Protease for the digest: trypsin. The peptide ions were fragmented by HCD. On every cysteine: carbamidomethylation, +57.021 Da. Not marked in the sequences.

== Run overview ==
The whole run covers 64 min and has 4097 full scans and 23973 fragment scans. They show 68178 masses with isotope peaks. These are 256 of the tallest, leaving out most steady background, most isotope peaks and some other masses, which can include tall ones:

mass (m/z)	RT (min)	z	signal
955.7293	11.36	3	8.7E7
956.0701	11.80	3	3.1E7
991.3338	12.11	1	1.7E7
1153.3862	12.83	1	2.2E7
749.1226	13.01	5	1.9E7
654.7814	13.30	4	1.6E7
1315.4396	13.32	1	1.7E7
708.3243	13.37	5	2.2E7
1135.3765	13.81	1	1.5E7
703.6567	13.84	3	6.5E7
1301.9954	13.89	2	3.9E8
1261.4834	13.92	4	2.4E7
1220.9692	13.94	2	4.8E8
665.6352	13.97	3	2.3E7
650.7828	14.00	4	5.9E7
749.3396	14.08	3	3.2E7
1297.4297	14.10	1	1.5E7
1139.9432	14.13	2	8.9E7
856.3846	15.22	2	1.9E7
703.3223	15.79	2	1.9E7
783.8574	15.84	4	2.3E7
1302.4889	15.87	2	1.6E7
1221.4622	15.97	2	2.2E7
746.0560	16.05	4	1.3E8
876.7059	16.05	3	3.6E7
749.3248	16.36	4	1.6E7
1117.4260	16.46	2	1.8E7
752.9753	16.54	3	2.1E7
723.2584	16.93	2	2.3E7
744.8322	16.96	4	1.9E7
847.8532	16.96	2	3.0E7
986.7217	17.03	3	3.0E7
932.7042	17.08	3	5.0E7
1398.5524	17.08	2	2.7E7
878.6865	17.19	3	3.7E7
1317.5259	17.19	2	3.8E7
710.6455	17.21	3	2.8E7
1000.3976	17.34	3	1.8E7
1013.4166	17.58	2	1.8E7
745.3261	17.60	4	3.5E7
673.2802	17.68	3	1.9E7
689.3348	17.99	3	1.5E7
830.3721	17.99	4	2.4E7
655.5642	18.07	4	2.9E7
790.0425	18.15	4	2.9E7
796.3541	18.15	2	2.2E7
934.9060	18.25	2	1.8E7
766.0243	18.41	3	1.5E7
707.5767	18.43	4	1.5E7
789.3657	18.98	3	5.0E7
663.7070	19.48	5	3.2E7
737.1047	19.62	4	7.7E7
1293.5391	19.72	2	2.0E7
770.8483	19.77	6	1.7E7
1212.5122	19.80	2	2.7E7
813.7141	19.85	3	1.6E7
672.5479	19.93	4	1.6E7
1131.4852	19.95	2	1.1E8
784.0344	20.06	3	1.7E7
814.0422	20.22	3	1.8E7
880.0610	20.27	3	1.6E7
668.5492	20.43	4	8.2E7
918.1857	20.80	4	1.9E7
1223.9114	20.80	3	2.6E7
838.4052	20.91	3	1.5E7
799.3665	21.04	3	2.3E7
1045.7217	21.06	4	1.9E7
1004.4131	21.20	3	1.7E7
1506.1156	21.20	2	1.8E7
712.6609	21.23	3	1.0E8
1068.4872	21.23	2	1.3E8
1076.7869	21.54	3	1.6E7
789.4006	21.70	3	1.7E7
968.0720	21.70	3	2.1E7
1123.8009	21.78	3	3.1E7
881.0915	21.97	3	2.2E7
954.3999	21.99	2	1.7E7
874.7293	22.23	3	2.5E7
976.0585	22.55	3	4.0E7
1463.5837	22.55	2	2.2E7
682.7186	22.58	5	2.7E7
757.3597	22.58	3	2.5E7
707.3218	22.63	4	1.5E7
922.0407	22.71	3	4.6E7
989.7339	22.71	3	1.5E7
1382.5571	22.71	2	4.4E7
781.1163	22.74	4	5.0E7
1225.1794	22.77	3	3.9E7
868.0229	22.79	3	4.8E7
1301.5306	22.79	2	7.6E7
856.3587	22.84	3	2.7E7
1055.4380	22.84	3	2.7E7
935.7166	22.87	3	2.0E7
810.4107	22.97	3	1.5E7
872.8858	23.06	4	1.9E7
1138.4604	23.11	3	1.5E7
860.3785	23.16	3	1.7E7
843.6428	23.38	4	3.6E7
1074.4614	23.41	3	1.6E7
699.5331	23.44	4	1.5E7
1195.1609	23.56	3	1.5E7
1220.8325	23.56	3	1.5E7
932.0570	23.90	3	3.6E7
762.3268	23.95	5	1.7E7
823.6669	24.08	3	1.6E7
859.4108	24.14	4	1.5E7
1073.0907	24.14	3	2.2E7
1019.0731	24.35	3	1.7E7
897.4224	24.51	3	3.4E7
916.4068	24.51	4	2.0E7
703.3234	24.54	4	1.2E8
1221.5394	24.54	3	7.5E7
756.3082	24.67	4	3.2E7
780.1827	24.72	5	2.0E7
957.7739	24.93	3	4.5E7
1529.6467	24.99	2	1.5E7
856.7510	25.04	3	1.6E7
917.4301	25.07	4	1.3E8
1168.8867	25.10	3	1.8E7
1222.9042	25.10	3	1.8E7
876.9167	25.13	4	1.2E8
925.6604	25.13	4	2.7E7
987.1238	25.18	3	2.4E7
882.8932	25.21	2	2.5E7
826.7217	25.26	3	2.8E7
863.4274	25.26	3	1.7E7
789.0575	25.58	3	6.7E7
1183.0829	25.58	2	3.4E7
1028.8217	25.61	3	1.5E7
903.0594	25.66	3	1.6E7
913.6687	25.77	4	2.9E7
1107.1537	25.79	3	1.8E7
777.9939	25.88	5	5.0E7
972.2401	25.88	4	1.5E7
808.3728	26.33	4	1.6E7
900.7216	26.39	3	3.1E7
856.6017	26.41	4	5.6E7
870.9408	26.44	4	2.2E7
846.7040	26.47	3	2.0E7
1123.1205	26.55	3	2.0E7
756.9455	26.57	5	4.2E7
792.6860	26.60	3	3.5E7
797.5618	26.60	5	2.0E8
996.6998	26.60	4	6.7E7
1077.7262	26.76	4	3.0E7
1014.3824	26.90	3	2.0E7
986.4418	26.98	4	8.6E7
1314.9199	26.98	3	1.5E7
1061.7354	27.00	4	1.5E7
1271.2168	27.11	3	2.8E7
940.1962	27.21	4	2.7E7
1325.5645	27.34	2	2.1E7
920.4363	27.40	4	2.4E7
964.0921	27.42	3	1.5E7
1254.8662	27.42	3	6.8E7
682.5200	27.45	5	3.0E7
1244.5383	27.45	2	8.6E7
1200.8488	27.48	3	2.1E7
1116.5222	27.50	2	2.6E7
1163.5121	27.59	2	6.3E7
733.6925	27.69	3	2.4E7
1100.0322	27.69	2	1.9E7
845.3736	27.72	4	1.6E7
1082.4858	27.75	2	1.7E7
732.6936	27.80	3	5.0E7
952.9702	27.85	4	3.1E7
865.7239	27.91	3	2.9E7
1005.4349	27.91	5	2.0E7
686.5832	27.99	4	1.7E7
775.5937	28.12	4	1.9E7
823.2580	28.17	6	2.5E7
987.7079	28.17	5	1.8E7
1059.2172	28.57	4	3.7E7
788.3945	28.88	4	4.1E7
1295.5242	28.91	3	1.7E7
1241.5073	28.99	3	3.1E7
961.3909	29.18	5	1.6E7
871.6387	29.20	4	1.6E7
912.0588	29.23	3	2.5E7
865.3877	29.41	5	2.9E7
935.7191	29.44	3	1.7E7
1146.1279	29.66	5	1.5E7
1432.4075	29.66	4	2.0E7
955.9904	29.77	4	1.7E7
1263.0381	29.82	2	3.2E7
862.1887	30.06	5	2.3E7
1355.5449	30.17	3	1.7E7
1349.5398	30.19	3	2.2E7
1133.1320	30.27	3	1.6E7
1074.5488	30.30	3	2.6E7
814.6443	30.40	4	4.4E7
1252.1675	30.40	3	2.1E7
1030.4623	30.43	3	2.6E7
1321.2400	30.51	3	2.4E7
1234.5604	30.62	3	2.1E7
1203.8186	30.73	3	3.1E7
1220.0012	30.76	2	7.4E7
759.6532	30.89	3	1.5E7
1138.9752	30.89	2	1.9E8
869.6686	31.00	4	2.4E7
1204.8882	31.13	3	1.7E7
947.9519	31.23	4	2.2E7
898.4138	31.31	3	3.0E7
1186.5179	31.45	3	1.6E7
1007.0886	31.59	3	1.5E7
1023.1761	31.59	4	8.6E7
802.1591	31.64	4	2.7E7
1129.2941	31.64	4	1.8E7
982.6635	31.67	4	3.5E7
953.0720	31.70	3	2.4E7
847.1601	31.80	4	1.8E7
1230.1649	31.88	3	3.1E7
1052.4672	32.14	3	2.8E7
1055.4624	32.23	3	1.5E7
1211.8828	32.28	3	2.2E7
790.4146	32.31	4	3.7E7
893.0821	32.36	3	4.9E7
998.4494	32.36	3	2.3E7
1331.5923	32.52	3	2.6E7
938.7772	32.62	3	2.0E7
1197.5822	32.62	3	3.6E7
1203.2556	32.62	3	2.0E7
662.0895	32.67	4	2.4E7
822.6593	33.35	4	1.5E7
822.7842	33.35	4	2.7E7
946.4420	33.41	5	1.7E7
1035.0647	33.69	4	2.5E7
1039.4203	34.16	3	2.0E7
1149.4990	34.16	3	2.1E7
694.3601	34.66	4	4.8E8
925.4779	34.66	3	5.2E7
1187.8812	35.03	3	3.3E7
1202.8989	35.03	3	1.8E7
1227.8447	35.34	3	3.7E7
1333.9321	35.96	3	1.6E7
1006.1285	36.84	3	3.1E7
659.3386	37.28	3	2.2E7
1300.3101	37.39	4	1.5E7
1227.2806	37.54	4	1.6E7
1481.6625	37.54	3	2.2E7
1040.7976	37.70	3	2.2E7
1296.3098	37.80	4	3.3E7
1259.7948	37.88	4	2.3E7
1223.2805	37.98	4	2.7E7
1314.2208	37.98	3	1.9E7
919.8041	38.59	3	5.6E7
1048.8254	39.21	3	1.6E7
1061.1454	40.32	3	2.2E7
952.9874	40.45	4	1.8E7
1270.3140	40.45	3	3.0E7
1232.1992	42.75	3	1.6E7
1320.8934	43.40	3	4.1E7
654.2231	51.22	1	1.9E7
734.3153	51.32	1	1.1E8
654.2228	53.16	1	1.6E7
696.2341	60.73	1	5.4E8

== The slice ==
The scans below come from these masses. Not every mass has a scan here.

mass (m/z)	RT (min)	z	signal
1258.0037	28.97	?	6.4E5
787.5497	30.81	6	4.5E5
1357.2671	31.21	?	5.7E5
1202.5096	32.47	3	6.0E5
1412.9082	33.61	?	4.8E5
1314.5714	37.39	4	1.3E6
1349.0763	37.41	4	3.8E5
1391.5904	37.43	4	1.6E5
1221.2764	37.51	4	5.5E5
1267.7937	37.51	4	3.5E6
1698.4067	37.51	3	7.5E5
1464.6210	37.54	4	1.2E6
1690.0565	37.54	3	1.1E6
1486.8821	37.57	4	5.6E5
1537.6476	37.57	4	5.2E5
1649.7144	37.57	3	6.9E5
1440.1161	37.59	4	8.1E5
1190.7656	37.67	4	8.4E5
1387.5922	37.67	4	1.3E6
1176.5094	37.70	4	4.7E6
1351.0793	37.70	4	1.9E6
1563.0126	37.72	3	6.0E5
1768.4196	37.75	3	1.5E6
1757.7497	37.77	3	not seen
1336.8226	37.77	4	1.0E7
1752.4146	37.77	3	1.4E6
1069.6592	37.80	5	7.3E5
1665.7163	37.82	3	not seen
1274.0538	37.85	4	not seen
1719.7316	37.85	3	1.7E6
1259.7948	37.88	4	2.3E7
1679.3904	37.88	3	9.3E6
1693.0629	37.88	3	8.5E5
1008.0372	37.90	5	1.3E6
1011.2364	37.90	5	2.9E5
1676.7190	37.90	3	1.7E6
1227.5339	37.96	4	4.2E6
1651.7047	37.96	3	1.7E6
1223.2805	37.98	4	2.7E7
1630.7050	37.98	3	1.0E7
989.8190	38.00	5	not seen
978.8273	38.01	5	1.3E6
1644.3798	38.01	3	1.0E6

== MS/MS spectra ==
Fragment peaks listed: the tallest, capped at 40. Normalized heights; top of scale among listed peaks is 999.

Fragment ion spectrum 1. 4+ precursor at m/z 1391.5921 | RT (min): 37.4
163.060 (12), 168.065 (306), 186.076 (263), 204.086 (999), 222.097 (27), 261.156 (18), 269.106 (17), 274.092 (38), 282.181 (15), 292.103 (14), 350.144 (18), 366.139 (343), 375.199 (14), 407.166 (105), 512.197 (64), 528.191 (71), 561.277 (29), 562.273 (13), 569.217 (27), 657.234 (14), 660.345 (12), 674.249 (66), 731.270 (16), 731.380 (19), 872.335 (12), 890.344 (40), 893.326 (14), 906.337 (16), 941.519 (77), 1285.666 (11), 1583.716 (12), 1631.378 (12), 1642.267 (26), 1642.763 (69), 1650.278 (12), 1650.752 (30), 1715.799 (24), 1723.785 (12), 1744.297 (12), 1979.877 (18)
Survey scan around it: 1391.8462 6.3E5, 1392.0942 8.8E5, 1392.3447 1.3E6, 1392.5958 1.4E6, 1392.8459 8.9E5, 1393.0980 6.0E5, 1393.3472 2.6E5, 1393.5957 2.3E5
First choice: not identified

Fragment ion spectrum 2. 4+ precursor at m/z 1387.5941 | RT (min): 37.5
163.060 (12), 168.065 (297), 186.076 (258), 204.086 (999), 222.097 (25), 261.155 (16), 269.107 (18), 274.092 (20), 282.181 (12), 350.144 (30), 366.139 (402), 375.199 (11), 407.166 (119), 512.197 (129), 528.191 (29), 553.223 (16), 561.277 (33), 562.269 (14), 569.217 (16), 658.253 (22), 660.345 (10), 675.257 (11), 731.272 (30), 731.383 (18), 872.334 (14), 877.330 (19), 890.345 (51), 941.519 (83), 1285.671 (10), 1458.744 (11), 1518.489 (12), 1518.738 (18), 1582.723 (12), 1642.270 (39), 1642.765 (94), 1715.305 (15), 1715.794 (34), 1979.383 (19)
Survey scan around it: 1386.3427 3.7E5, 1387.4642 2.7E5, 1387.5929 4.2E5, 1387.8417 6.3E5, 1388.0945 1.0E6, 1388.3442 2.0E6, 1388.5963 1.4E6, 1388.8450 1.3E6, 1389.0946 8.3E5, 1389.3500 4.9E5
First choice: none found

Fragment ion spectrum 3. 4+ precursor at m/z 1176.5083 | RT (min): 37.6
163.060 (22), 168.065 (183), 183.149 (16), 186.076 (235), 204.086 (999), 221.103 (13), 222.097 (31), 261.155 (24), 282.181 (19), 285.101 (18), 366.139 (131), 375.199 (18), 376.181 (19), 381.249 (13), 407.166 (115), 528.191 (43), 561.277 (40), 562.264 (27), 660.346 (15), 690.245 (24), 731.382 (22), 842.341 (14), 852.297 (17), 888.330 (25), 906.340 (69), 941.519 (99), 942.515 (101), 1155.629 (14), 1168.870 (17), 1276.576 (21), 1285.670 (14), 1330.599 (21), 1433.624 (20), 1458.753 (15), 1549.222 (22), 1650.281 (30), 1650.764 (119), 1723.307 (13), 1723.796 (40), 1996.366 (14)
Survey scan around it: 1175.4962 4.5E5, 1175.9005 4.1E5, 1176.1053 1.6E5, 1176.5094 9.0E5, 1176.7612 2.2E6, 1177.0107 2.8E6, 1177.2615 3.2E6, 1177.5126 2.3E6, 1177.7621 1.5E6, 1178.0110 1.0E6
First choice: no peptide assigned

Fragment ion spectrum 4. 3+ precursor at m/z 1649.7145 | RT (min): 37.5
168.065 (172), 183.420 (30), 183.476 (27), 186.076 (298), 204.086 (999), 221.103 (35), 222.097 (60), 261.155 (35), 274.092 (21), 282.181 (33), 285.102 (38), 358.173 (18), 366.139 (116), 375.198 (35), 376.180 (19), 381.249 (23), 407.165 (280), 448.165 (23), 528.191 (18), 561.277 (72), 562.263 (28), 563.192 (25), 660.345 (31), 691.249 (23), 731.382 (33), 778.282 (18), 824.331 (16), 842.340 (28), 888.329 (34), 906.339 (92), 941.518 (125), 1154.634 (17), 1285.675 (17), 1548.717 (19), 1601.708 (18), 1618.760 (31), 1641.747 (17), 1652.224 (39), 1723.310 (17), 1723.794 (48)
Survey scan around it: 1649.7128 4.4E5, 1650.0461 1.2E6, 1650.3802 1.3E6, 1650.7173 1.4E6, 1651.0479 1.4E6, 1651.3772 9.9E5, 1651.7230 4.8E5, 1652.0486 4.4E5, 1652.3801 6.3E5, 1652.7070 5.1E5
First choice: no confident match

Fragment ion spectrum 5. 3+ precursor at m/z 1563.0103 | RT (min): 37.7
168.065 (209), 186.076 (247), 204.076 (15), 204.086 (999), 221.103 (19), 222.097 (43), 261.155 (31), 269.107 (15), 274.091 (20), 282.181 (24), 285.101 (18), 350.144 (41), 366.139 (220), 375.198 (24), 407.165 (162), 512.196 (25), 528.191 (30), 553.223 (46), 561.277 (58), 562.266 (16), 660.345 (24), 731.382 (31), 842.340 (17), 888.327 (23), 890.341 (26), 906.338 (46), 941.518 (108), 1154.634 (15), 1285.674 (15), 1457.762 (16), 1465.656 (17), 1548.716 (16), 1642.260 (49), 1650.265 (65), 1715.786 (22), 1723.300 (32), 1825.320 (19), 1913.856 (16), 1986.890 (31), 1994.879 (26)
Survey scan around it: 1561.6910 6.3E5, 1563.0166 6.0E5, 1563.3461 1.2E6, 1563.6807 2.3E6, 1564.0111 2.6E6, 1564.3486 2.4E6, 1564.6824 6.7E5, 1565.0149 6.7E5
First choice: M(+15.99)HYDQSQPPYYNVTAMNVPIAVWNGGK plus an N-glycan near 1591 Da; its composition is open
Estimated probability: 0.90
Explained peaks:
168.065 209 oxonium HexNAc-2H2O
186.076 247 oxonium HexNAc-H2O
204.076 15 ?
204.086 999 oxonium HexNAc
221.103 19 b2-CH4SO
222.097 43 ?
261.155 31 y3
269.107 15 ?
274.091 20 ?
282.181 24 int. PIA
285.101 18 b2
350.144 41 ?
366.139 220 oxonium HexHexNAc
375.198 24 y4
407.165 162 ?
512.196 25 oxonium HexHexNAcFuc
528.191 30 oxonium Hex2HexNAc
553.223 46 ?
561.277 58 y5
562.266 16 ?
660.345 24 y6
731.382 31 y7
842.340 17 b7-CH4SO
888.327 23 b7-H2O
890.341 26 ?
906.338 46 b7
941.518 108 y9
1154.634 15 y11
1285.674 15 y12
1457.762 16 y14
1465.656 17 ?
1548.716 16 Y0++
1642.260 49 ?
1650.265 65 Y1++
1715.786 22 ?
1723.300 32 Y1+Fuc++
1825.320 19 ?
1913.856 16 Y4++
1986.890 31 ?
1994.879 26 Y5++

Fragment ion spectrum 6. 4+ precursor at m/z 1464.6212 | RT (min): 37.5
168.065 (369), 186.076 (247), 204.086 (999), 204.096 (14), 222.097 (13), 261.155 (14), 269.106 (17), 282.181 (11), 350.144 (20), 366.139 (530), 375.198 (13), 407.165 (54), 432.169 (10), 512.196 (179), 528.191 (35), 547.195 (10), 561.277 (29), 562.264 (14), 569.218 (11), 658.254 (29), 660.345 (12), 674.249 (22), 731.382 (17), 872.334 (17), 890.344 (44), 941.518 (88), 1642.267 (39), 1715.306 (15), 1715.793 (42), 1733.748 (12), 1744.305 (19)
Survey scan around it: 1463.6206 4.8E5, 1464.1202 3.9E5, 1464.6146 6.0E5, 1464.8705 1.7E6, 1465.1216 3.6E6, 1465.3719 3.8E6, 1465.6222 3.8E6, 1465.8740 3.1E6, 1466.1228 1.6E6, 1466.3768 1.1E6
First choice: none found

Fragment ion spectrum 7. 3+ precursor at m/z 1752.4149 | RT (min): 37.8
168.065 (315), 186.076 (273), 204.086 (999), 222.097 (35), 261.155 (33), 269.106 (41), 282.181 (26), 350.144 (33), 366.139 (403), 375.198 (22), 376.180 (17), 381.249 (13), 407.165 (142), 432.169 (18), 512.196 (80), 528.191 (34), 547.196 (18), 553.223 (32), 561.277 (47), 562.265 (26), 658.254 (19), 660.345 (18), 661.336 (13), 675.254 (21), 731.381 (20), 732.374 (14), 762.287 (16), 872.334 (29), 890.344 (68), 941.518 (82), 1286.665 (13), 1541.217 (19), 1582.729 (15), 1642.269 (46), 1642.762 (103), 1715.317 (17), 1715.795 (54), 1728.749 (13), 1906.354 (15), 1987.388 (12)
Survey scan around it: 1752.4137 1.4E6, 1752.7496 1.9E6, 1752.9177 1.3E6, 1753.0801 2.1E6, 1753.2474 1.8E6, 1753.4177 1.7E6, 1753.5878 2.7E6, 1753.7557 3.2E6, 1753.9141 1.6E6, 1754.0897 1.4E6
First choice: not identified

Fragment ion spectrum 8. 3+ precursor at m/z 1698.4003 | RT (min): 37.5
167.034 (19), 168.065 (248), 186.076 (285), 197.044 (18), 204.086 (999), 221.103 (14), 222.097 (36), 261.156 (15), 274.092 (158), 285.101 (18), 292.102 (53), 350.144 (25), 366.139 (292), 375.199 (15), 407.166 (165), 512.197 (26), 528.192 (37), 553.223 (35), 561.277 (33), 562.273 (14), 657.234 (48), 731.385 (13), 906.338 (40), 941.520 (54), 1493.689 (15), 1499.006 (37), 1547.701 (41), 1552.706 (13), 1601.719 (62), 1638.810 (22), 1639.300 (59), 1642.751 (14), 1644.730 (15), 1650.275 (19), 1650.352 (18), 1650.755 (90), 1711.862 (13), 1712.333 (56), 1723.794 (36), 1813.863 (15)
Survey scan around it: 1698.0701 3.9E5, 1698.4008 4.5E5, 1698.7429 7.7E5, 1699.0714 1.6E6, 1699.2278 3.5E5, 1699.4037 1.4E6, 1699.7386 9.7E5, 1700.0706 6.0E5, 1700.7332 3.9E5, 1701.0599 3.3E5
First choice: unidentified

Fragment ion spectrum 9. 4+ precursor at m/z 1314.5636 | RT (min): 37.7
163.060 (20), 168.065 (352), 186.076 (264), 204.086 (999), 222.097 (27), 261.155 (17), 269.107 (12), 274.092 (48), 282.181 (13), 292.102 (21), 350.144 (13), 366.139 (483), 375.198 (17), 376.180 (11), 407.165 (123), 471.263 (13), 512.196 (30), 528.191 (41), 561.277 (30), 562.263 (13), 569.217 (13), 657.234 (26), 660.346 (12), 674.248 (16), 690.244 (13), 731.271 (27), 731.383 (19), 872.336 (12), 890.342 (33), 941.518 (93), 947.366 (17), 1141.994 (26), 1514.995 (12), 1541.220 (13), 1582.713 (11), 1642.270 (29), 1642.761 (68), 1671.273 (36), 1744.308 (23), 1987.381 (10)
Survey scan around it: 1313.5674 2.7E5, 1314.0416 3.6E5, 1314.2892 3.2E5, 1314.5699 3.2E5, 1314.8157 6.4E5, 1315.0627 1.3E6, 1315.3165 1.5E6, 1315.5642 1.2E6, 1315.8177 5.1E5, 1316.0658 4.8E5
First choice: none found

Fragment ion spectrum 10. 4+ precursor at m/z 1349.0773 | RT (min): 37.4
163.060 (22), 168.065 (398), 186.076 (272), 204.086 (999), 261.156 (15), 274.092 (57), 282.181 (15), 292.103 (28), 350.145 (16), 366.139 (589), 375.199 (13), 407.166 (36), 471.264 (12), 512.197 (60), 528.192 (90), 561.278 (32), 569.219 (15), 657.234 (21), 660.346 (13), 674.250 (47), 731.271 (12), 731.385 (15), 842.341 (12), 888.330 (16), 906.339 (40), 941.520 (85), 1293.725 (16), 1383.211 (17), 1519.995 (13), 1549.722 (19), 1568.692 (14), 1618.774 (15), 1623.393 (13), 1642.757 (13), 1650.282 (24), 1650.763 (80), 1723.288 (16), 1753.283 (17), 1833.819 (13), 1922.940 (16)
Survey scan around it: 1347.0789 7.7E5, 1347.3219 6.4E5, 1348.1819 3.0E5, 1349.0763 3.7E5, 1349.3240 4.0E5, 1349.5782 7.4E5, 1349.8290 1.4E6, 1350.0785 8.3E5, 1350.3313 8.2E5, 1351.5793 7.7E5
First choice: none found

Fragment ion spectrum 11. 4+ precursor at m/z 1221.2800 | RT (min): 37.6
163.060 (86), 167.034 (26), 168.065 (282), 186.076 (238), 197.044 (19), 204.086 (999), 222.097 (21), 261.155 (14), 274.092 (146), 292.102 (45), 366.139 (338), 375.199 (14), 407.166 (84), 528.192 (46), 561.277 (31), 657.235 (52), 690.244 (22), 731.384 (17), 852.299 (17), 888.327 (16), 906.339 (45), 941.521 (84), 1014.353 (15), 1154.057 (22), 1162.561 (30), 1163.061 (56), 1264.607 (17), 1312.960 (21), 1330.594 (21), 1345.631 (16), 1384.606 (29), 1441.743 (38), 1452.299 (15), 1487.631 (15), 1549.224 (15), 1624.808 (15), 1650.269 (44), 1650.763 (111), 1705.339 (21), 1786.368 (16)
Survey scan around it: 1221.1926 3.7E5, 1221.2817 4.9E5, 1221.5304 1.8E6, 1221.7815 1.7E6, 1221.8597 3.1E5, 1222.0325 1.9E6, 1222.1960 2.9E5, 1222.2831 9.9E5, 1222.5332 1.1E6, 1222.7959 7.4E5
First choice: no peptide assigned

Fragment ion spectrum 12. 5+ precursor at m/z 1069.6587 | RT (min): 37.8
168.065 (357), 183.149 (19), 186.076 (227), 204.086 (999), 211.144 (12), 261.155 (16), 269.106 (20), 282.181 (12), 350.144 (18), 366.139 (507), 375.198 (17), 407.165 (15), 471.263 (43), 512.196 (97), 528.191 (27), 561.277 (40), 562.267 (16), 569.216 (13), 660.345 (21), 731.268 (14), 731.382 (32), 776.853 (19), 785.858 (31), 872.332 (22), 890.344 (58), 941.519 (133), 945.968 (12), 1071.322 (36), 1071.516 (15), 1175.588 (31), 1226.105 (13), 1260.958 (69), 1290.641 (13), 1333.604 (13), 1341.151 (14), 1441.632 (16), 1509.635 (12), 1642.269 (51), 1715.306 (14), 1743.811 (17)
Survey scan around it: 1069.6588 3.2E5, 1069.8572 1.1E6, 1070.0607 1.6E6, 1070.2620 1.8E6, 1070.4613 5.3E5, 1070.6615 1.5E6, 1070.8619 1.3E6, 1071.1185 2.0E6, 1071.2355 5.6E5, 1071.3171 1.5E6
First choice: MHYDQSQPPYYNVTAMNVPIAVWNGGK carrying about 2264 Da of N-glycan of unsettled composition
Estimated probability: 0.90
Explained peaks:
168.065 357 oxonium HexNAc-2H2O
183.149 19 int. PI-CO
186.076 227 oxonium HexNAc-H2O
204.086 999 oxonium HexNAc
211.144 12 int. PI
261.155 16 y3
269.106 20 b2
282.181 12 int. PIA
350.144 18 ?
366.139 507 oxonium HexHexNAc
375.198 17 y4
407.165 15 ?
471.263 43 y9++
512.196 97 oxonium HexHexNAcFuc
528.191 27 oxonium Hex2HexNAc
561.277 40 y5
562.267 16 ?
569.216 13 ?
660.345 21 y6
731.268 14 ?
731.382 32 y7
776.853 19 ?
785.858 31 ?
872.332 22 b7-H2O
890.344 58 b7
941.519 133 y9
945.968 12 ?
1071.322 36 ?
1071.516 15 ?
1175.588 31 ?
1226.105 13 ?
1260.958 69 ?
1290.641 13 ?
1333.604 13 ?
1341.151 14 ?
1441.632 16 ?
1509.635 12 ?
1642.269 51 Y1++
1715.306 14 ?
1743.811 17 Y2++

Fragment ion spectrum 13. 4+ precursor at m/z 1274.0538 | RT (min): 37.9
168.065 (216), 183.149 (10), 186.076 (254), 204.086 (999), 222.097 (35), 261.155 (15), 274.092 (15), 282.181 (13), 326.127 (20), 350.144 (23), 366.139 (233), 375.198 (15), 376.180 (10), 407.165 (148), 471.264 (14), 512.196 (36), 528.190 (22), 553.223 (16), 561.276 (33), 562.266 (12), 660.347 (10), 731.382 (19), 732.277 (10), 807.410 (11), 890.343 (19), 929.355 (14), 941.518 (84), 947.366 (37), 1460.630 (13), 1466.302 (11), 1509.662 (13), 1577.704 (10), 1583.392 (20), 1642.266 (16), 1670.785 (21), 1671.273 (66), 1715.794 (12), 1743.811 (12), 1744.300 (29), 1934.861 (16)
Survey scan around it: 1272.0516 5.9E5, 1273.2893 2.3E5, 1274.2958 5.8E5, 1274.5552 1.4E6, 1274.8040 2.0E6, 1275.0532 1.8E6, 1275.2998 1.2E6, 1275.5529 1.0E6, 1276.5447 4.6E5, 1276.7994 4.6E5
First choice: MHYDQSQPPYYN(+2012.75)VTAMNVPIAVWNGGK
Estimated probability: 0.90
Explained peaks:
168.065 216 oxonium HexNAc-2H2O
183.149 10 ?
186.076 254 oxonium HexNAc-H2O
204.086 999 oxonium HexNAc
222.097 35 ?
261.155 15 y3
274.092 15 ?
282.181 13 int. PIA
326.127 20 ?
350.144 23 ?
366.139 233 oxonium HexHexNAc
375.198 15 y4
376.180 10 ?
407.165 148 ?
471.264 14 y9++
512.196 36 oxonium HexHexNAcFuc
528.190 22 oxonium Hex2HexNAc
553.223 16 ?
561.276 33 y5
562.266 12 ?
660.347 10 y6
731.382 19 y7
732.277 10 ?
807.410 11 ?
890.343 19 b7
929.355 14 ?
941.518 84 y9
947.366 37 ?
1460.630 13 ?
1466.302 11 ?
1509.662 13 ?
1577.704 10 ?
1583.392 20 ?
1642.266 16 Y1++
1670.785 21 ?
1671.273 66 ?
1715.794 12 ?
1743.811 12 Y2++
1744.300 29 Y2++ iso1
1934.861 16 ?

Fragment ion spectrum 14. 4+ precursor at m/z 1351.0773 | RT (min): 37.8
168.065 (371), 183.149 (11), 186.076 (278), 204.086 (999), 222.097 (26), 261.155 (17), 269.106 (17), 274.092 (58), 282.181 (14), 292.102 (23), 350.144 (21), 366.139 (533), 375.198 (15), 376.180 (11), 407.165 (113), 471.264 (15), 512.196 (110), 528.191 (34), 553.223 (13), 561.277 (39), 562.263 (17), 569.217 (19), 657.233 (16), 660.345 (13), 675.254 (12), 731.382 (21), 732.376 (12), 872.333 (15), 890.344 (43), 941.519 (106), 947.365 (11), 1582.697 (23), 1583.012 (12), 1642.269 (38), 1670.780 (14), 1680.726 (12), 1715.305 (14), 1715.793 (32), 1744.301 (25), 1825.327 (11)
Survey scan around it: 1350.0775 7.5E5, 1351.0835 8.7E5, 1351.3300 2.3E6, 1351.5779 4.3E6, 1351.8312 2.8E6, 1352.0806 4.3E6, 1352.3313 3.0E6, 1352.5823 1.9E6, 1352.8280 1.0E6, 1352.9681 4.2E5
First choice: unassigned

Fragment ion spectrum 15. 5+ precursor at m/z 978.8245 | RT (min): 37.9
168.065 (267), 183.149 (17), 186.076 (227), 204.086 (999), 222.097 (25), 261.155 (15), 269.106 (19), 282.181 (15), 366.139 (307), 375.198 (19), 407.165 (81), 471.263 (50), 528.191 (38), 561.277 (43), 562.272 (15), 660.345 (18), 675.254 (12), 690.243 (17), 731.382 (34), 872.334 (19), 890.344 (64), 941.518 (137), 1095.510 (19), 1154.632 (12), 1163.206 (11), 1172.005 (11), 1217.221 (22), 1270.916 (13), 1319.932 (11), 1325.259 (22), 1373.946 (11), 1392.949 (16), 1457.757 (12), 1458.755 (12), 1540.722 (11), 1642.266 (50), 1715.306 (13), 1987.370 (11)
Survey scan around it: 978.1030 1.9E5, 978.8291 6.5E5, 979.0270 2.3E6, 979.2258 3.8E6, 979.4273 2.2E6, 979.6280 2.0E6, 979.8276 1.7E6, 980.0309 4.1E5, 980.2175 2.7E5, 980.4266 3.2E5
First choice: MHYDQSQPPYYN(+1809.67)VTAMNVPIAVWNGGK
Estimated probability: 0.90
Explained peaks:
168.065 267 oxonium HexNAc-2H2O
183.149 17 ?
186.076 227 oxonium HexNAc-H2O
204.086 999 oxonium HexNAc
222.097 25 ?
261.155 15 y3
269.106 19 b2
282.181 15 int. PIA
366.139 307 oxonium HexHexNAc
375.198 19 y4
407.165 81 ?
471.263 50 y9++
528.191 38 oxonium Hex2HexNAc
561.277 43 y5
562.272 15 ?
660.345 18 y6
675.254 12 b5
690.243 17 ?
731.382 34 y7
872.334 19 b7-H2O
890.344 64 b7
941.518 137 y9
1095.510 19 ?
1154.632 12 y11
1163.206 11 ?
1172.005 11 ?
1217.221 22 ?
1270.916 13 ?
1319.932 11 ?
1325.259 22 ?
1373.946 11 ?
1392.949 16 ?
1457.757 12 y14
1458.755 12 y14 iso1
1540.722 11 Y0++
1642.266 50 Y1++
1715.306 13 ?
1987.370 11 ?

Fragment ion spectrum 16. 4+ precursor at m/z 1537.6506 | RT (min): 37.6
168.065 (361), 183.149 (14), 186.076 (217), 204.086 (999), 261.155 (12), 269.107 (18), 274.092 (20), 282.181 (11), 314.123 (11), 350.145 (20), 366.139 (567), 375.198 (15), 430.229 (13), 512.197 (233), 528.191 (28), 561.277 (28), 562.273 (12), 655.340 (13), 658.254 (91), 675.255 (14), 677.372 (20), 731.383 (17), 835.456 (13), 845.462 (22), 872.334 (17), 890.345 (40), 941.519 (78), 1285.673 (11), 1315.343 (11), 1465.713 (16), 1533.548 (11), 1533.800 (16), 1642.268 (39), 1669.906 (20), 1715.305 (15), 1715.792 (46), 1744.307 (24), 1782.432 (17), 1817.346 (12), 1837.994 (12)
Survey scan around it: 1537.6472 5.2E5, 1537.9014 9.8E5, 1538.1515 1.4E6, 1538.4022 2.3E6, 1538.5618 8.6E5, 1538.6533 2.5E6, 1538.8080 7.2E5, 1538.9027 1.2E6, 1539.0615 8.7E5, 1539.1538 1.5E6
First choice: unassigned

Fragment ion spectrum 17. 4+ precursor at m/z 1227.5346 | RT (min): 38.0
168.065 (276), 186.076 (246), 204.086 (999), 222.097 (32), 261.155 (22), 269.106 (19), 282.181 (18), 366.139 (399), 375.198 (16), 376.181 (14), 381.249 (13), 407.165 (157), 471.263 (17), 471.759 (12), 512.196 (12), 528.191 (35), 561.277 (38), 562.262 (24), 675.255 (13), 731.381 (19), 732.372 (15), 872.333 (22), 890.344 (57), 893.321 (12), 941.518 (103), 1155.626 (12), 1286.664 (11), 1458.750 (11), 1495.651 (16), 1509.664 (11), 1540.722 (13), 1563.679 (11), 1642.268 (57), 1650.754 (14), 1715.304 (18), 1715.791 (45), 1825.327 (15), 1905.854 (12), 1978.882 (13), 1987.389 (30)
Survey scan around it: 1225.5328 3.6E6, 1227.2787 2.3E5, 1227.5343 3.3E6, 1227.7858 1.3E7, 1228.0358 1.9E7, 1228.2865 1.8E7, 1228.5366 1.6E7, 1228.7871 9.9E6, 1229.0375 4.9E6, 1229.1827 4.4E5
First choice: MHYDQSQPPYYNVTAMNVPIAVWNGGK carrying about 1826 Da of N-glycan of unsettled composition, taking the precursor as the M+1 isotope peak
Estimated probability: 0.90
Explained peaks:
168.065 276 oxonium HexNAc-2H2O
186.076 246 oxonium HexNAc-H2O
204.086 999 oxonium HexNAc
222.097 32 ?
261.155 22 y3
269.106 19 b2
282.181 18 int. PIA
366.139 399 oxonium HexHexNAc
375.198 16 y4
376.181 14 ?
381.249 13 int. VPIA
407.165 157 ?
471.263 17 y9++
471.759 12 ?
512.196 12 ?
528.191 35 oxonium Hex2HexNAc
561.277 38 y5
562.262 24 ?
675.255 13 b5
731.381 19 y7
732.372 15 ?
872.333 22 b7-H2O
890.344 57 b7
893.321 12 ?
941.518 103 y9
1155.626 12 ?
1286.664 11 ?
1458.750 11 ?
1495.651 16 ?
1509.664 11 ?
1540.722 13 Y0++
1563.679 11 ?
1642.268 57 Y1++
1650.754 14 ?
1715.304 18 ?
1715.791 45 ?
1825.327 15 ?
1905.854 12 Y4++
1978.882 13 ?
1987.389 30 ?

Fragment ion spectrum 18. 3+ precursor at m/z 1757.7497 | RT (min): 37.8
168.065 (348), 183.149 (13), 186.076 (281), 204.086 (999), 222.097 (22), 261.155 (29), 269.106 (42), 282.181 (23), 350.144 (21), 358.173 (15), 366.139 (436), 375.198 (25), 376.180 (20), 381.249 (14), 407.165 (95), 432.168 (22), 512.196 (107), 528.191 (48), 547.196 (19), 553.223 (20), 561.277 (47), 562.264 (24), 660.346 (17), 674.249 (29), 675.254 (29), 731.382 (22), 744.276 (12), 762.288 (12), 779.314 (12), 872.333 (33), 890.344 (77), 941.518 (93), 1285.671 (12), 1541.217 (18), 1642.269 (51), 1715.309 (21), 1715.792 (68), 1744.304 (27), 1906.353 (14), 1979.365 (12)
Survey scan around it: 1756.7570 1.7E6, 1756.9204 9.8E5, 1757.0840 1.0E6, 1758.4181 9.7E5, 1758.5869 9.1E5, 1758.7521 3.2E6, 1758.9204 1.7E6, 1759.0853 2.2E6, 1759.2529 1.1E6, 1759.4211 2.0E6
First choice: no peptide assigned

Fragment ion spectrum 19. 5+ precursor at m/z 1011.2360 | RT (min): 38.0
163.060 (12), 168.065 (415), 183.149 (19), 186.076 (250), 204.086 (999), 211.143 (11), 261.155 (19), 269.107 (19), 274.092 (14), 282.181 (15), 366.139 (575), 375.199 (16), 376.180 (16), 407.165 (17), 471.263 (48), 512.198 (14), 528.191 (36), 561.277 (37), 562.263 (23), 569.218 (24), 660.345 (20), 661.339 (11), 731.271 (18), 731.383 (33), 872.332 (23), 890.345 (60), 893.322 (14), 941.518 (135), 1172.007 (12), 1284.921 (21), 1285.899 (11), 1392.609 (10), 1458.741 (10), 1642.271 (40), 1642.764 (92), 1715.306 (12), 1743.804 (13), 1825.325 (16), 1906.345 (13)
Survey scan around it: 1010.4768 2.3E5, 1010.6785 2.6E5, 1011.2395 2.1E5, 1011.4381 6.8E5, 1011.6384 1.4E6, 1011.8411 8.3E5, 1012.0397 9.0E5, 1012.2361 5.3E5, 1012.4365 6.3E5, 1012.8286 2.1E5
First choice: MHYDQSQPPYYN(+1971.72)VTAMNVPIAVWNGGK
Estimated probability: 0.90
Explained peaks:
163.060 12 ?
168.065 415 oxonium HexNAc-2H2O
183.149 19 int. PI-CO
186.076 250 oxonium HexNAc-H2O
204.086 999 oxonium HexNAc
211.143 11 int. PI
261.155 19 y3
269.107 19 b2
274.092 14 ?
282.181 15 int. PIA
366.139 575 oxonium HexHexNAc
375.199 16 y4
376.180 16 ?
407.165 17 ?
471.263 48 y9++
512.198 14 oxonium HexHexNAcFuc
528.191 36 oxonium Hex2HexNAc
561.277 37 y5
562.263 23 ?
569.218 24 ?
660.345 20 y6
661.339 11 ?
731.271 18 ?
731.383 33 y7
872.332 23 b7-H2O
890.345 60 b7
893.322 14 ?
941.518 135 y9
1172.007 12 ?
1284.921 21 ?
1285.899 11 ?
1392.609 10 ?
1458.741 10 ?
1642.271 40 Y1++
1642.764 92 Y1++ iso1
1715.306 12 ?
1743.804 13 Y2++
1825.325 16 ?
1906.345 13 ?

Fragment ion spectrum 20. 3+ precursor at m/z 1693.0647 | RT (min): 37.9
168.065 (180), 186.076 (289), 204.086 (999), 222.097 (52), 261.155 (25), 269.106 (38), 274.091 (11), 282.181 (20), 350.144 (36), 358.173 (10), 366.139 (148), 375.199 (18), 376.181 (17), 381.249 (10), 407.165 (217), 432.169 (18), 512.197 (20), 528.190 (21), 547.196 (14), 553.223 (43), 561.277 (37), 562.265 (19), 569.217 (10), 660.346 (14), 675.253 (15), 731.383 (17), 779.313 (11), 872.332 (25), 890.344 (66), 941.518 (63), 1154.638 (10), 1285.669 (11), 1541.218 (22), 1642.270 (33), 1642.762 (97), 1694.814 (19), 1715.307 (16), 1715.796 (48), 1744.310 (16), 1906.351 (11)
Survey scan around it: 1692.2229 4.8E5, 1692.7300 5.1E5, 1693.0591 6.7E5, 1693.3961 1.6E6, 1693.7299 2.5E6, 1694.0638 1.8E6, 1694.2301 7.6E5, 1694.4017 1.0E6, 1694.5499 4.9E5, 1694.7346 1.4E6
First choice: unknown

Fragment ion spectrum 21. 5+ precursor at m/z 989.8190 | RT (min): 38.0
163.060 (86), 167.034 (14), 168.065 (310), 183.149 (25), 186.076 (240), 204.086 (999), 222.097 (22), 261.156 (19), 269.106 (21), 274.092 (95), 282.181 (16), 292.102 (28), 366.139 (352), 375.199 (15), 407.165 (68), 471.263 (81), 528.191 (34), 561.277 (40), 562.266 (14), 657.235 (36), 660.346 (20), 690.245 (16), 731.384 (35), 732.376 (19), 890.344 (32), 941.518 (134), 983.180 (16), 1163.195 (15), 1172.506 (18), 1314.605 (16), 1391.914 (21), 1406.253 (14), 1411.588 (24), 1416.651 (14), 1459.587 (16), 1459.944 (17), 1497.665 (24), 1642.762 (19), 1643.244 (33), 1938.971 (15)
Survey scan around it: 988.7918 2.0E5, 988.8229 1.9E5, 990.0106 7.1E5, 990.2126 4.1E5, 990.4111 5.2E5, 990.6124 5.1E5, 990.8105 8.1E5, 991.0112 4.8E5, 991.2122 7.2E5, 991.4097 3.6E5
First choice: no confident match

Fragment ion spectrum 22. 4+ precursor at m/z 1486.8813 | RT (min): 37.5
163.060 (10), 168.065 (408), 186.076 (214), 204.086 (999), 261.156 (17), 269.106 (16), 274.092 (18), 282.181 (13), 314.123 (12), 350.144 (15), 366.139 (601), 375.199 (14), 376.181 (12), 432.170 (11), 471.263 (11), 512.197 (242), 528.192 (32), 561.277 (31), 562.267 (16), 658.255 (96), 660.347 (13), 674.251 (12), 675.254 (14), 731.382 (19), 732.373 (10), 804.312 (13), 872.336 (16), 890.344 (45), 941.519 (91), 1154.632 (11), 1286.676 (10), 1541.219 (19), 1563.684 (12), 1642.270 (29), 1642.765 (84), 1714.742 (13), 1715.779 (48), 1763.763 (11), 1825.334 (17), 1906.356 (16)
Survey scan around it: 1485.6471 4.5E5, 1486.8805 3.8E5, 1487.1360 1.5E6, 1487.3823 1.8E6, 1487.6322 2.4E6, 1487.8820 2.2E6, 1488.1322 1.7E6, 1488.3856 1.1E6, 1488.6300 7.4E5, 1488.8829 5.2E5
First choice: unknown

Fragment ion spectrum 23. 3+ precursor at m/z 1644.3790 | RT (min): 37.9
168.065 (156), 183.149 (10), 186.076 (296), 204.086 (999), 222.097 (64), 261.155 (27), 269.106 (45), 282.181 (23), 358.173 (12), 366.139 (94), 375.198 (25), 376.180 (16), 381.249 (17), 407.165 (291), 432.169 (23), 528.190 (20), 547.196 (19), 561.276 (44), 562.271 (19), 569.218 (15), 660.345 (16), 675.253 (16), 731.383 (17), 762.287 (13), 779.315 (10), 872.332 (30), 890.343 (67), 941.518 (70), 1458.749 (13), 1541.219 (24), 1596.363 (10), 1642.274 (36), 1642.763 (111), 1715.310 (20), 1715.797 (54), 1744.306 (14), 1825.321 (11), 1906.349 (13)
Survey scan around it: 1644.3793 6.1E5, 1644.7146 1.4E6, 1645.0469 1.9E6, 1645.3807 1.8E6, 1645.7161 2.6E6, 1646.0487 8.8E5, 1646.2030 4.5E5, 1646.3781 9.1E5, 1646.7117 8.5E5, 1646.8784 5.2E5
First choice: unidentified

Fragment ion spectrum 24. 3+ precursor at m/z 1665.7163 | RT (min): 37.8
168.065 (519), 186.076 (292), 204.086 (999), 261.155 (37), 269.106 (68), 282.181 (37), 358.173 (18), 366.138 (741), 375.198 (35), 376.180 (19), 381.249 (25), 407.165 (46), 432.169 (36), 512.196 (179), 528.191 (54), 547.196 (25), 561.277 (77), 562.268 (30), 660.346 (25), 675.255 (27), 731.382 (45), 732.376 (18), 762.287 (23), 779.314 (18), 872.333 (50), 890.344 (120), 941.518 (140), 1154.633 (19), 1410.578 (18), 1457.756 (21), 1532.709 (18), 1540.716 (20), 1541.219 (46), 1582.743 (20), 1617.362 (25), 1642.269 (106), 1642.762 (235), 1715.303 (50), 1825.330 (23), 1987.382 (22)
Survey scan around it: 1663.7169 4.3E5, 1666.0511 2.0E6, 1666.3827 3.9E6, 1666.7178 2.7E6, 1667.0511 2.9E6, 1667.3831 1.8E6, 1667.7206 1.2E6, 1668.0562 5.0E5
First choice: MHYDQSQPPYYNVTAMNVPIAVWNGGK with an N-glycan of about 1915 Da, composition not settled
Estimated probability: 0.90
Explained peaks:
168.065 519 oxonium HexNAc-2H2O
186.076 292 oxonium HexNAc-H2O
204.086 999 oxonium HexNAc
261.155 37 y3
269.106 68 b2
282.181 37 int. PIA
358.173 18 y4-NH3
366.138 741 oxonium HexHexNAc
375.198 35 y4
376.180 19 ?
381.249 25 int. VPIA
407.165 46 ?
432.169 36 b3
512.196 179 oxonium HexHexNAcFuc
528.191 54 oxonium Hex2HexNAc
547.196 25 b4
561.277 77 y5
562.268 30 ?
660.346 25 y6
675.255 27 b5
731.382 45 y7
732.376 18 ?
762.287 23 b6
779.314 18 ?
872.333 50 b7-H2O
890.344 120 b7
941.518 140 y9
1154.633 19 y11
1410.578 18 b11
1457.756 21 y14
1532.709 18 ?
1540.716 20 Y0++
1541.219 46 Y0++ iso1
1582.743 20 ?
1617.362 25 ?
1642.269 106 Y1++
1642.762 235 Y1++ iso1
1715.303 50 Y1+Fuc++
1825.330 23 ?
1987.382 22 ?

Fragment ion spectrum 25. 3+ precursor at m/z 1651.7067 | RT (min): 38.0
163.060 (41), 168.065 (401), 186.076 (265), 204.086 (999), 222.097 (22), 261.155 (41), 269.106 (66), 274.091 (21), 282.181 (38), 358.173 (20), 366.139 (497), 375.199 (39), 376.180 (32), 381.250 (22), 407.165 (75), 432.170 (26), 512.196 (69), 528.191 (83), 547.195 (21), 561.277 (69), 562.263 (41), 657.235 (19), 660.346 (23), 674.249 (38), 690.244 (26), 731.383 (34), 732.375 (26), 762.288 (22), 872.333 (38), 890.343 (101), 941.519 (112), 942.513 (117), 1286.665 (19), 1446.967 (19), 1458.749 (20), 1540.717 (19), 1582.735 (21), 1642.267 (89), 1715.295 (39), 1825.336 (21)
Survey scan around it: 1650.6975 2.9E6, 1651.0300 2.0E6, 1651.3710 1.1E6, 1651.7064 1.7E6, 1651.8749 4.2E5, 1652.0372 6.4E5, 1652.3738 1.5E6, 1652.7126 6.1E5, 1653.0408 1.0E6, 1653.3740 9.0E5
First choice: MHYDQSQPPYYNVTAMNVPIAVWNGGK with an N-glycan of about 1873 Da, composition not settled
Estimated probability: 0.90
Explained peaks:
163.060 41 ?
168.065 401 oxonium HexNAc-2H2O
186.076 265 oxonium HexNAc-H2O
204.086 999 oxonium HexNAc
222.097 22 ?
261.155 41 y3
269.106 66 b2
274.091 21 oxonium NeuAc-H2O
282.181 38 int. PIA
358.173 20 y4-NH3
366.139 497 oxonium HexHexNAc
375.199 39 y4
376.180 32 ?
381.250 22 int. VPIA
407.165 75 ?
432.170 26 b3
512.196 69 ?
528.191 83 oxonium Hex2HexNAc
547.195 21 b4
561.277 69 y5
562.263 41 ?
657.235 19 oxonium HexHexNAcNeuAc
660.346 23 y6
674.249 38 ?
690.244 26 ?
731.383 34 y7
732.375 26 ?
762.288 22 b6
872.333 38 b7-H2O
890.343 101 b7
941.519 112 y9
942.513 117 ?
1286.665 19 ?
1446.967 19 ?
1458.749 20 ?
1540.717 19 Y0++
1582.735 21 ?
1642.267 89 Y1++
1715.295 39 ?
1825.336 21 ?

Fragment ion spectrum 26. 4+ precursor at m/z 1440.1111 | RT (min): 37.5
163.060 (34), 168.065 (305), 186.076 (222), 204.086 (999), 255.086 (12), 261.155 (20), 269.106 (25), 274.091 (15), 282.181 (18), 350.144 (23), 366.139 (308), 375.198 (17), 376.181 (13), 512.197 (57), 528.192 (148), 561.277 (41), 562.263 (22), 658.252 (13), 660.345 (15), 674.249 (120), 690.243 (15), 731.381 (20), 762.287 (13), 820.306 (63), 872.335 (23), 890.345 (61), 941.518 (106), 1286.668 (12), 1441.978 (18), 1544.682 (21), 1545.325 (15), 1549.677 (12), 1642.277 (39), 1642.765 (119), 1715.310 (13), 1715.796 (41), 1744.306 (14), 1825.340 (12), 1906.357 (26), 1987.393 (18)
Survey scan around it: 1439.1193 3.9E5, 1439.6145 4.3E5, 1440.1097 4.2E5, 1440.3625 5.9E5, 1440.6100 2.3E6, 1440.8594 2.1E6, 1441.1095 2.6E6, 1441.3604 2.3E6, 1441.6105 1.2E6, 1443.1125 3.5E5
First choice: not identified

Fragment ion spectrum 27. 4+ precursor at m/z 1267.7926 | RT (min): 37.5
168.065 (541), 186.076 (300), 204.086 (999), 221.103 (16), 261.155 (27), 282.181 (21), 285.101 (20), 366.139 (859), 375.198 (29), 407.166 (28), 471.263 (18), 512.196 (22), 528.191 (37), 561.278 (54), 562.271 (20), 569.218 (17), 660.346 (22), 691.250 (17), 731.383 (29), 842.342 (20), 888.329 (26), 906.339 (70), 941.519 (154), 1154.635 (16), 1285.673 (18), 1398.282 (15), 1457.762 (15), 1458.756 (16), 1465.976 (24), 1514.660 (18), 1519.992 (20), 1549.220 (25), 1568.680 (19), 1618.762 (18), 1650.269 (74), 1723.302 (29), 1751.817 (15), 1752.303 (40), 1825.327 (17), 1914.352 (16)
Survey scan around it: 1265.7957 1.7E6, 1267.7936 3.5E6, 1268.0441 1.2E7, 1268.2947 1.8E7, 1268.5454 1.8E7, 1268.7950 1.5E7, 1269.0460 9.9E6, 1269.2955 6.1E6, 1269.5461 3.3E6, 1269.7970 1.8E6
First choice: M(+15.99)HYDQSQPPYYN(+1971.72)VTAMNVPIAVWNGGK
Estimated probability: 0.90
Explained peaks:
168.065 541 oxonium HexNAc-2H2O
186.076 300 oxonium HexNAc-H2O
204.086 999 oxonium HexNAc
221.103 16 b2-CH4SO
261.155 27 y3
282.181 21 int. PIA
285.101 20 b2
366.139 859 oxonium HexHexNAc
375.198 29 y4
407.166 28 ?
471.263 18 y9++
512.196 22 oxonium HexHexNAcFuc
528.191 37 oxonium Hex2HexNAc
561.278 54 y5
562.271 20 ?
569.218 17 ?
660.346 22 y6
691.250 17 b5
731.383 29 y7
842.342 20 b7-CH4SO
888.329 26 b7-H2O
906.339 70 b7
941.519 154 y9
1154.635 16 y11
1285.673 18 y12
1398.282 15 ?
1457.762 15 y14
1458.756 16 y14 iso1
1465.976 24 ?
1514.660 18 ?
1519.992 20 ?
1549.220 25 ?
1568.680 19 ?
1618.762 18 ?
1650.269 74 Y1++
1723.302 29 Y1+Fuc++
1751.817 15 ?
1752.303 40 ?
1825.327 17 ?
1914.352 16 ?

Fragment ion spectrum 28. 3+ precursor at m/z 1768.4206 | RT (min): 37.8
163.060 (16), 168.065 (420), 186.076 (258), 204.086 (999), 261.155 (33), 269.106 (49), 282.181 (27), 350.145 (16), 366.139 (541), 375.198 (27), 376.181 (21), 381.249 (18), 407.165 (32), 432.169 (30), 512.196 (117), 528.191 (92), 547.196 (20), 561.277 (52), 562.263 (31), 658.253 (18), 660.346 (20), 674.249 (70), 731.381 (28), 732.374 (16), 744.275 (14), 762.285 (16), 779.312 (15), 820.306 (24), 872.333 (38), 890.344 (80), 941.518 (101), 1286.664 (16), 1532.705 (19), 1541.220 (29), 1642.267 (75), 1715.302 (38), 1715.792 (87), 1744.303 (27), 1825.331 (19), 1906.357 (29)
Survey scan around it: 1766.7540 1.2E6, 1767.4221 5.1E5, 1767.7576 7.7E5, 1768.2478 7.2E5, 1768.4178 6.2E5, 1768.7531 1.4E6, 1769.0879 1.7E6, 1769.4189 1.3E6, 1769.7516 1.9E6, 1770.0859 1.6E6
First choice: MHYDQSQPPYYNVTAMNVPIAVWNGGK, glycosylated (about 2223 Da of glycan, composition uncertain)
Estimated probability: 0.90
Explained peaks:
163.060 16 ?
168.065 420 oxonium HexNAc-2H2O
186.076 258 oxonium HexNAc-H2O
204.086 999 oxonium HexNAc
261.155 33 y3
269.106 49 b2
282.181 27 int. PIA
350.145 16 ?
366.139 541 oxonium HexHexNAc
375.198 27 y4
376.181 21 ?
381.249 18 int. VPIA
407.165 32 ?
432.169 30 b3
512.196 117 oxonium HexHexNAcFuc
528.191 92 oxonium Hex2HexNAc
547.196 20 b4
561.277 52 y5
562.263 31 ?
658.253 18 ?
660.346 20 y6
674.249 70 ?
731.381 28 y7
732.374 16 ?
744.275 14 b6-H2O
762.285 16 b6
779.312 15 ?
820.306 24 ?
872.333 38 b7-H2O
890.344 80 b7
941.518 101 y9
1286.664 16 ?
1532.705 19 ?
1541.220 29 ?
1642.267 75 Y1++
1715.302 38 Y1+Fuc++
1715.792 87 Y1+Fuc++ iso1
1744.303 27 ?
1825.331 19 ?
1906.357 29 ?

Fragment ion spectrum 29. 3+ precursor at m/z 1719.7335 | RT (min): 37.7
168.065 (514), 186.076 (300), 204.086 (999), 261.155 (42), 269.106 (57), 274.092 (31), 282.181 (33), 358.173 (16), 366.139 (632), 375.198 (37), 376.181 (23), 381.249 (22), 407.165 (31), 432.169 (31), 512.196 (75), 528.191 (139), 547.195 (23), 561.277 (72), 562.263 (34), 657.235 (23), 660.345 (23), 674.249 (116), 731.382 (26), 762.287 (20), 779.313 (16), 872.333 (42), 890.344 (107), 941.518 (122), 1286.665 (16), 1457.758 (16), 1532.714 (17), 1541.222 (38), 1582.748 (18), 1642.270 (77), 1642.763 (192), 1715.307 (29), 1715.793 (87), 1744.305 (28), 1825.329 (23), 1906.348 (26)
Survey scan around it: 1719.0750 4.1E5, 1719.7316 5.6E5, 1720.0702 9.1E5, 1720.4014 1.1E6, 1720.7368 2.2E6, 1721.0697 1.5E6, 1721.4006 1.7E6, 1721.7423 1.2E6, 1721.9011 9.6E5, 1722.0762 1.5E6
First choice: no reliable match

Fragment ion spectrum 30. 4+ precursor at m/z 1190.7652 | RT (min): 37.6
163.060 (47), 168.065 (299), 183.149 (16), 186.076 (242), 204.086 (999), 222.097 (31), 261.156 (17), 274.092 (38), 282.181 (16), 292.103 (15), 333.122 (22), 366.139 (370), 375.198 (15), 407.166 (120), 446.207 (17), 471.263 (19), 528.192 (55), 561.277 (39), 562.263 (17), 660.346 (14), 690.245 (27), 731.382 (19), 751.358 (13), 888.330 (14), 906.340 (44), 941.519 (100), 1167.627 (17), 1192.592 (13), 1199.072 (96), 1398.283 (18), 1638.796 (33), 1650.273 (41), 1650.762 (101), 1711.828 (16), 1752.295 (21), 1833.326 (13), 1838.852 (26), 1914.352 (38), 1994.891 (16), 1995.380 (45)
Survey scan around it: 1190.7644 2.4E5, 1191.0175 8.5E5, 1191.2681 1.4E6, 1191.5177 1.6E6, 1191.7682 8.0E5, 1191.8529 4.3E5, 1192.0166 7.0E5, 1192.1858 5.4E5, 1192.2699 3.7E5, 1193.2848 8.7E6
First choice: M(+15.99)HYDQSQPPYYNVTAMNVPIAVWNGGK, glycosylated (about 1664 Da of glycan, composition uncertain)
Estimated probability: 0.90
Explained peaks:
163.060 47 ?
168.065 299 oxonium HexNAc-2H2O
183.149 16 ?
186.076 242 oxonium HexNAc-H2O
204.086 999 oxonium HexNAc
222.097 31 ?
261.156 17 y3
274.092 38 ?
282.181 16 int. PIA
292.103 15 ?
333.122 22 ?
366.139 370 oxonium HexHexNAc
375.198 15 y4
407.166 120 ?
446.207 17 ?
471.263 19 y9++
528.192 55 oxonium Hex2HexNAc
561.277 39 y5
562.263 17 ?
660.346 14 y6
690.245 27 ?
731.382 19 y7
751.358 13 ?
888.330 14 b7-H2O
906.340 44 b7
941.519 100 y9
1167.627 17 ?
1192.592 13 ?
1199.072 96 ?
1398.283 18 ?
1638.796 33 ?
1650.273 41 Y1++
1650.762 101 Y1++ iso1
1711.828 16 ?
1752.295 21 ?
1833.326 13 ?
1838.852 26 ?
1914.352 38 ?
1994.891 16 Y5++
1995.380 45 Y5++ iso1

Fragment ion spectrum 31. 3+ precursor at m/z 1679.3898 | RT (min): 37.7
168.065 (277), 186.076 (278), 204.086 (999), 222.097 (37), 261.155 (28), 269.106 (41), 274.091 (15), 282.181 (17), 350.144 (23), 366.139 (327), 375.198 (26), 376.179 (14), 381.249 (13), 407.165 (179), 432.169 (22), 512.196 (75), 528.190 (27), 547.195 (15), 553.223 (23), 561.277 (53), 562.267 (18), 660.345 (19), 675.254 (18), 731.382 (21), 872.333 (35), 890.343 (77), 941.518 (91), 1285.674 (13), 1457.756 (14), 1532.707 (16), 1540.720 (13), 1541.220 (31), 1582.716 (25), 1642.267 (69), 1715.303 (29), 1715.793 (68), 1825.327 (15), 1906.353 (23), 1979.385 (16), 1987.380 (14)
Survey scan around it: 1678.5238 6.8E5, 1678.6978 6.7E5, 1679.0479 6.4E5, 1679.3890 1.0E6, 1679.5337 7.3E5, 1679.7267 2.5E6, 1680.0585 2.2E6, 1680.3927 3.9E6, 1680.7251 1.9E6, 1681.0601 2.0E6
First choice: MHYDQSQPPYYNVTAMNVPIAVWNGGK plus an N-glycan near 1956 Da; its composition is open
Estimated probability: 0.90
Explained peaks:
168.065 277 oxonium HexNAc-2H2O
186.076 278 oxonium HexNAc-H2O
204.086 999 oxonium HexNAc
222.097 37 ?
261.155 28 y3
269.106 41 b2
274.091 15 ?
282.181 17 int. PIA
350.144 23 ?
366.139 327 oxonium HexHexNAc
375.198 26 y4
376.179 14 ?
381.249 13 int. VPIA
407.165 179 ?
432.169 22 b3
512.196 75 oxonium HexHexNAcFuc
528.190 27 oxonium Hex2HexNAc
547.195 15 b4
553.223 23 ?
561.277 53 y5
562.267 18 ?
660.345 19 y6
675.254 18 b5
731.382 21 y7
872.333 35 b7-H2O
890.343 77 b7
941.518 91 y9
1285.674 13 y12
1457.756 14 y14
1532.707 16 ?
1540.720 13 Y0++
1541.220 31 Y0++ iso1
1582.716 25 ?
1642.267 69 Y1++
1715.303 29 ?
1715.793 68 ?
1825.327 15 ?
1906.353 23 ?
1979.385 16 ?
1987.380 14 ?

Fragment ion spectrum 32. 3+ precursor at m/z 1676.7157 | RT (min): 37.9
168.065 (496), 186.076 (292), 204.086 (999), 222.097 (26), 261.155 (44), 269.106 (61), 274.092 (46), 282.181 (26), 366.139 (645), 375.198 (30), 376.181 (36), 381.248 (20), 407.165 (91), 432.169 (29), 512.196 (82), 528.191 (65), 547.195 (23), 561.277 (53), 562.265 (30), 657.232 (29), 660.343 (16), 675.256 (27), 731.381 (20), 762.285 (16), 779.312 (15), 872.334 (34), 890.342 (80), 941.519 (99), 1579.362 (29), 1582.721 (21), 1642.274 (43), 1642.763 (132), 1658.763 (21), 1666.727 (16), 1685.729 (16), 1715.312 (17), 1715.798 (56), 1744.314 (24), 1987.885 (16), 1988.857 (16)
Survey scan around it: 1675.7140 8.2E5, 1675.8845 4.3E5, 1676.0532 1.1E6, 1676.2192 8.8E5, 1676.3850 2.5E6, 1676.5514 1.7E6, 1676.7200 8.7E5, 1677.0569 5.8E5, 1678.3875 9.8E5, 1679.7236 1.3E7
First choice: none found

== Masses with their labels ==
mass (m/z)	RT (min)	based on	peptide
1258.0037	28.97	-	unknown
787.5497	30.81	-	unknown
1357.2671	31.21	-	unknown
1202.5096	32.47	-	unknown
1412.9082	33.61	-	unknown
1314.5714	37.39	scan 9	unknown
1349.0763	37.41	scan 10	unknown
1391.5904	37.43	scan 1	unknown
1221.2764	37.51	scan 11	unknown
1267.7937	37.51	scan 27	M(+15.99)HYDQSQPPYYN(+1971.72)VTAMNVPIAVWNGGK
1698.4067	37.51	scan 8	unknown
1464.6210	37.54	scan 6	unknown
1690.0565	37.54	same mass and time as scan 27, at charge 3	M(+15.99)HYDQSQPPYYN(+1971.72)VTAMNVPIAVWNGGK
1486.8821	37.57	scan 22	unknown
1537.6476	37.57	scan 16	unknown
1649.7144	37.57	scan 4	unknown
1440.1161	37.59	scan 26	unknown
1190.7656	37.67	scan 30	M(+15.99)HYDQSQPPYYNVTAMNVPIAVWNGGK, glycosylated (about 1664 Da of glycan, composition uncertain)
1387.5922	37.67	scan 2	unknown
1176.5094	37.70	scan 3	unknown
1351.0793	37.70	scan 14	unknown
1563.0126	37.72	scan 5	M(+15.99)HYDQSQPPYYNVTAMNVPIAVWNGGK with an N-glycan of about 1591 Da, composition not settled
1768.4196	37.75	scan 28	MHYDQSQPPYYNVTAMNVPIAVWNGGK plus an N-glycan near 2223 Da; its composition is open
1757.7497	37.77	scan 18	unknown
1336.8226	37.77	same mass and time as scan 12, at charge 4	MHYDQSQPPYYNVTAMNVPIAVWNGGK with an N-glycan of about 2264 Da, composition not settled
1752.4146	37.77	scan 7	unknown
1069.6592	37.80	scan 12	MHYDQSQPPYYNVTAMNVPIAVWNGGK carrying about 2264 Da of N-glycan of unsettled composition
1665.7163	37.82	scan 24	MHYDQSQPPYYNVTAMNVPIAVWNGGK with an N-glycan of about 1915 Da, composition not settled
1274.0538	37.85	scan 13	MHYDQSQPPYYN(+2012.75)VTAMNVPIAVWNGGK
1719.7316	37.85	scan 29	unknown
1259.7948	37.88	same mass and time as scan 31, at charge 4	MHYDQSQPPYYNVTAMNVPIAVWNGGK with an N-glycan of about 1956 Da, composition not settled
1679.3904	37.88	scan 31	MHYDQSQPPYYNVTAMNVPIAVWNGGK plus an N-glycan near 1956 Da; its composition is open
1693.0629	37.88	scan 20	unknown
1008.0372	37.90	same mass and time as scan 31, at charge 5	MHYDQSQPPYYNVTAMNVPIAVWNGGK with an N-glycan of about 1956 Da, composition not settled
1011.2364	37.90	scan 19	MHYDQSQPPYYN(+1971.72)VTAMNVPIAVWNGGK
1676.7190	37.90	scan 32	unknown
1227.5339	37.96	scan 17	MHYDQSQPPYYNVTAMNVPIAVWNGGK, glycosylated (about 1826 Da of glycan, composition uncertain), taking the precursor as the M+1 isotope peak
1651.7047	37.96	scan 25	MHYDQSQPPYYNVTAMNVPIAVWNGGK, glycosylated (about 1873 Da of glycan, composition uncertain)
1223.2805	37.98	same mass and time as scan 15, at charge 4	MHYDQSQPPYYN(+1809.67)VTAMNVPIAVWNGGK
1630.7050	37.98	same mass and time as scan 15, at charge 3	MHYDQSQPPYYN(+1809.67)VTAMNVPIAVWNGGK
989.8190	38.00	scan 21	unknown
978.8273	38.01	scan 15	MHYDQSQPPYYN(+1809.67)VTAMNVPIAVWNGGK
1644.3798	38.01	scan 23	unknown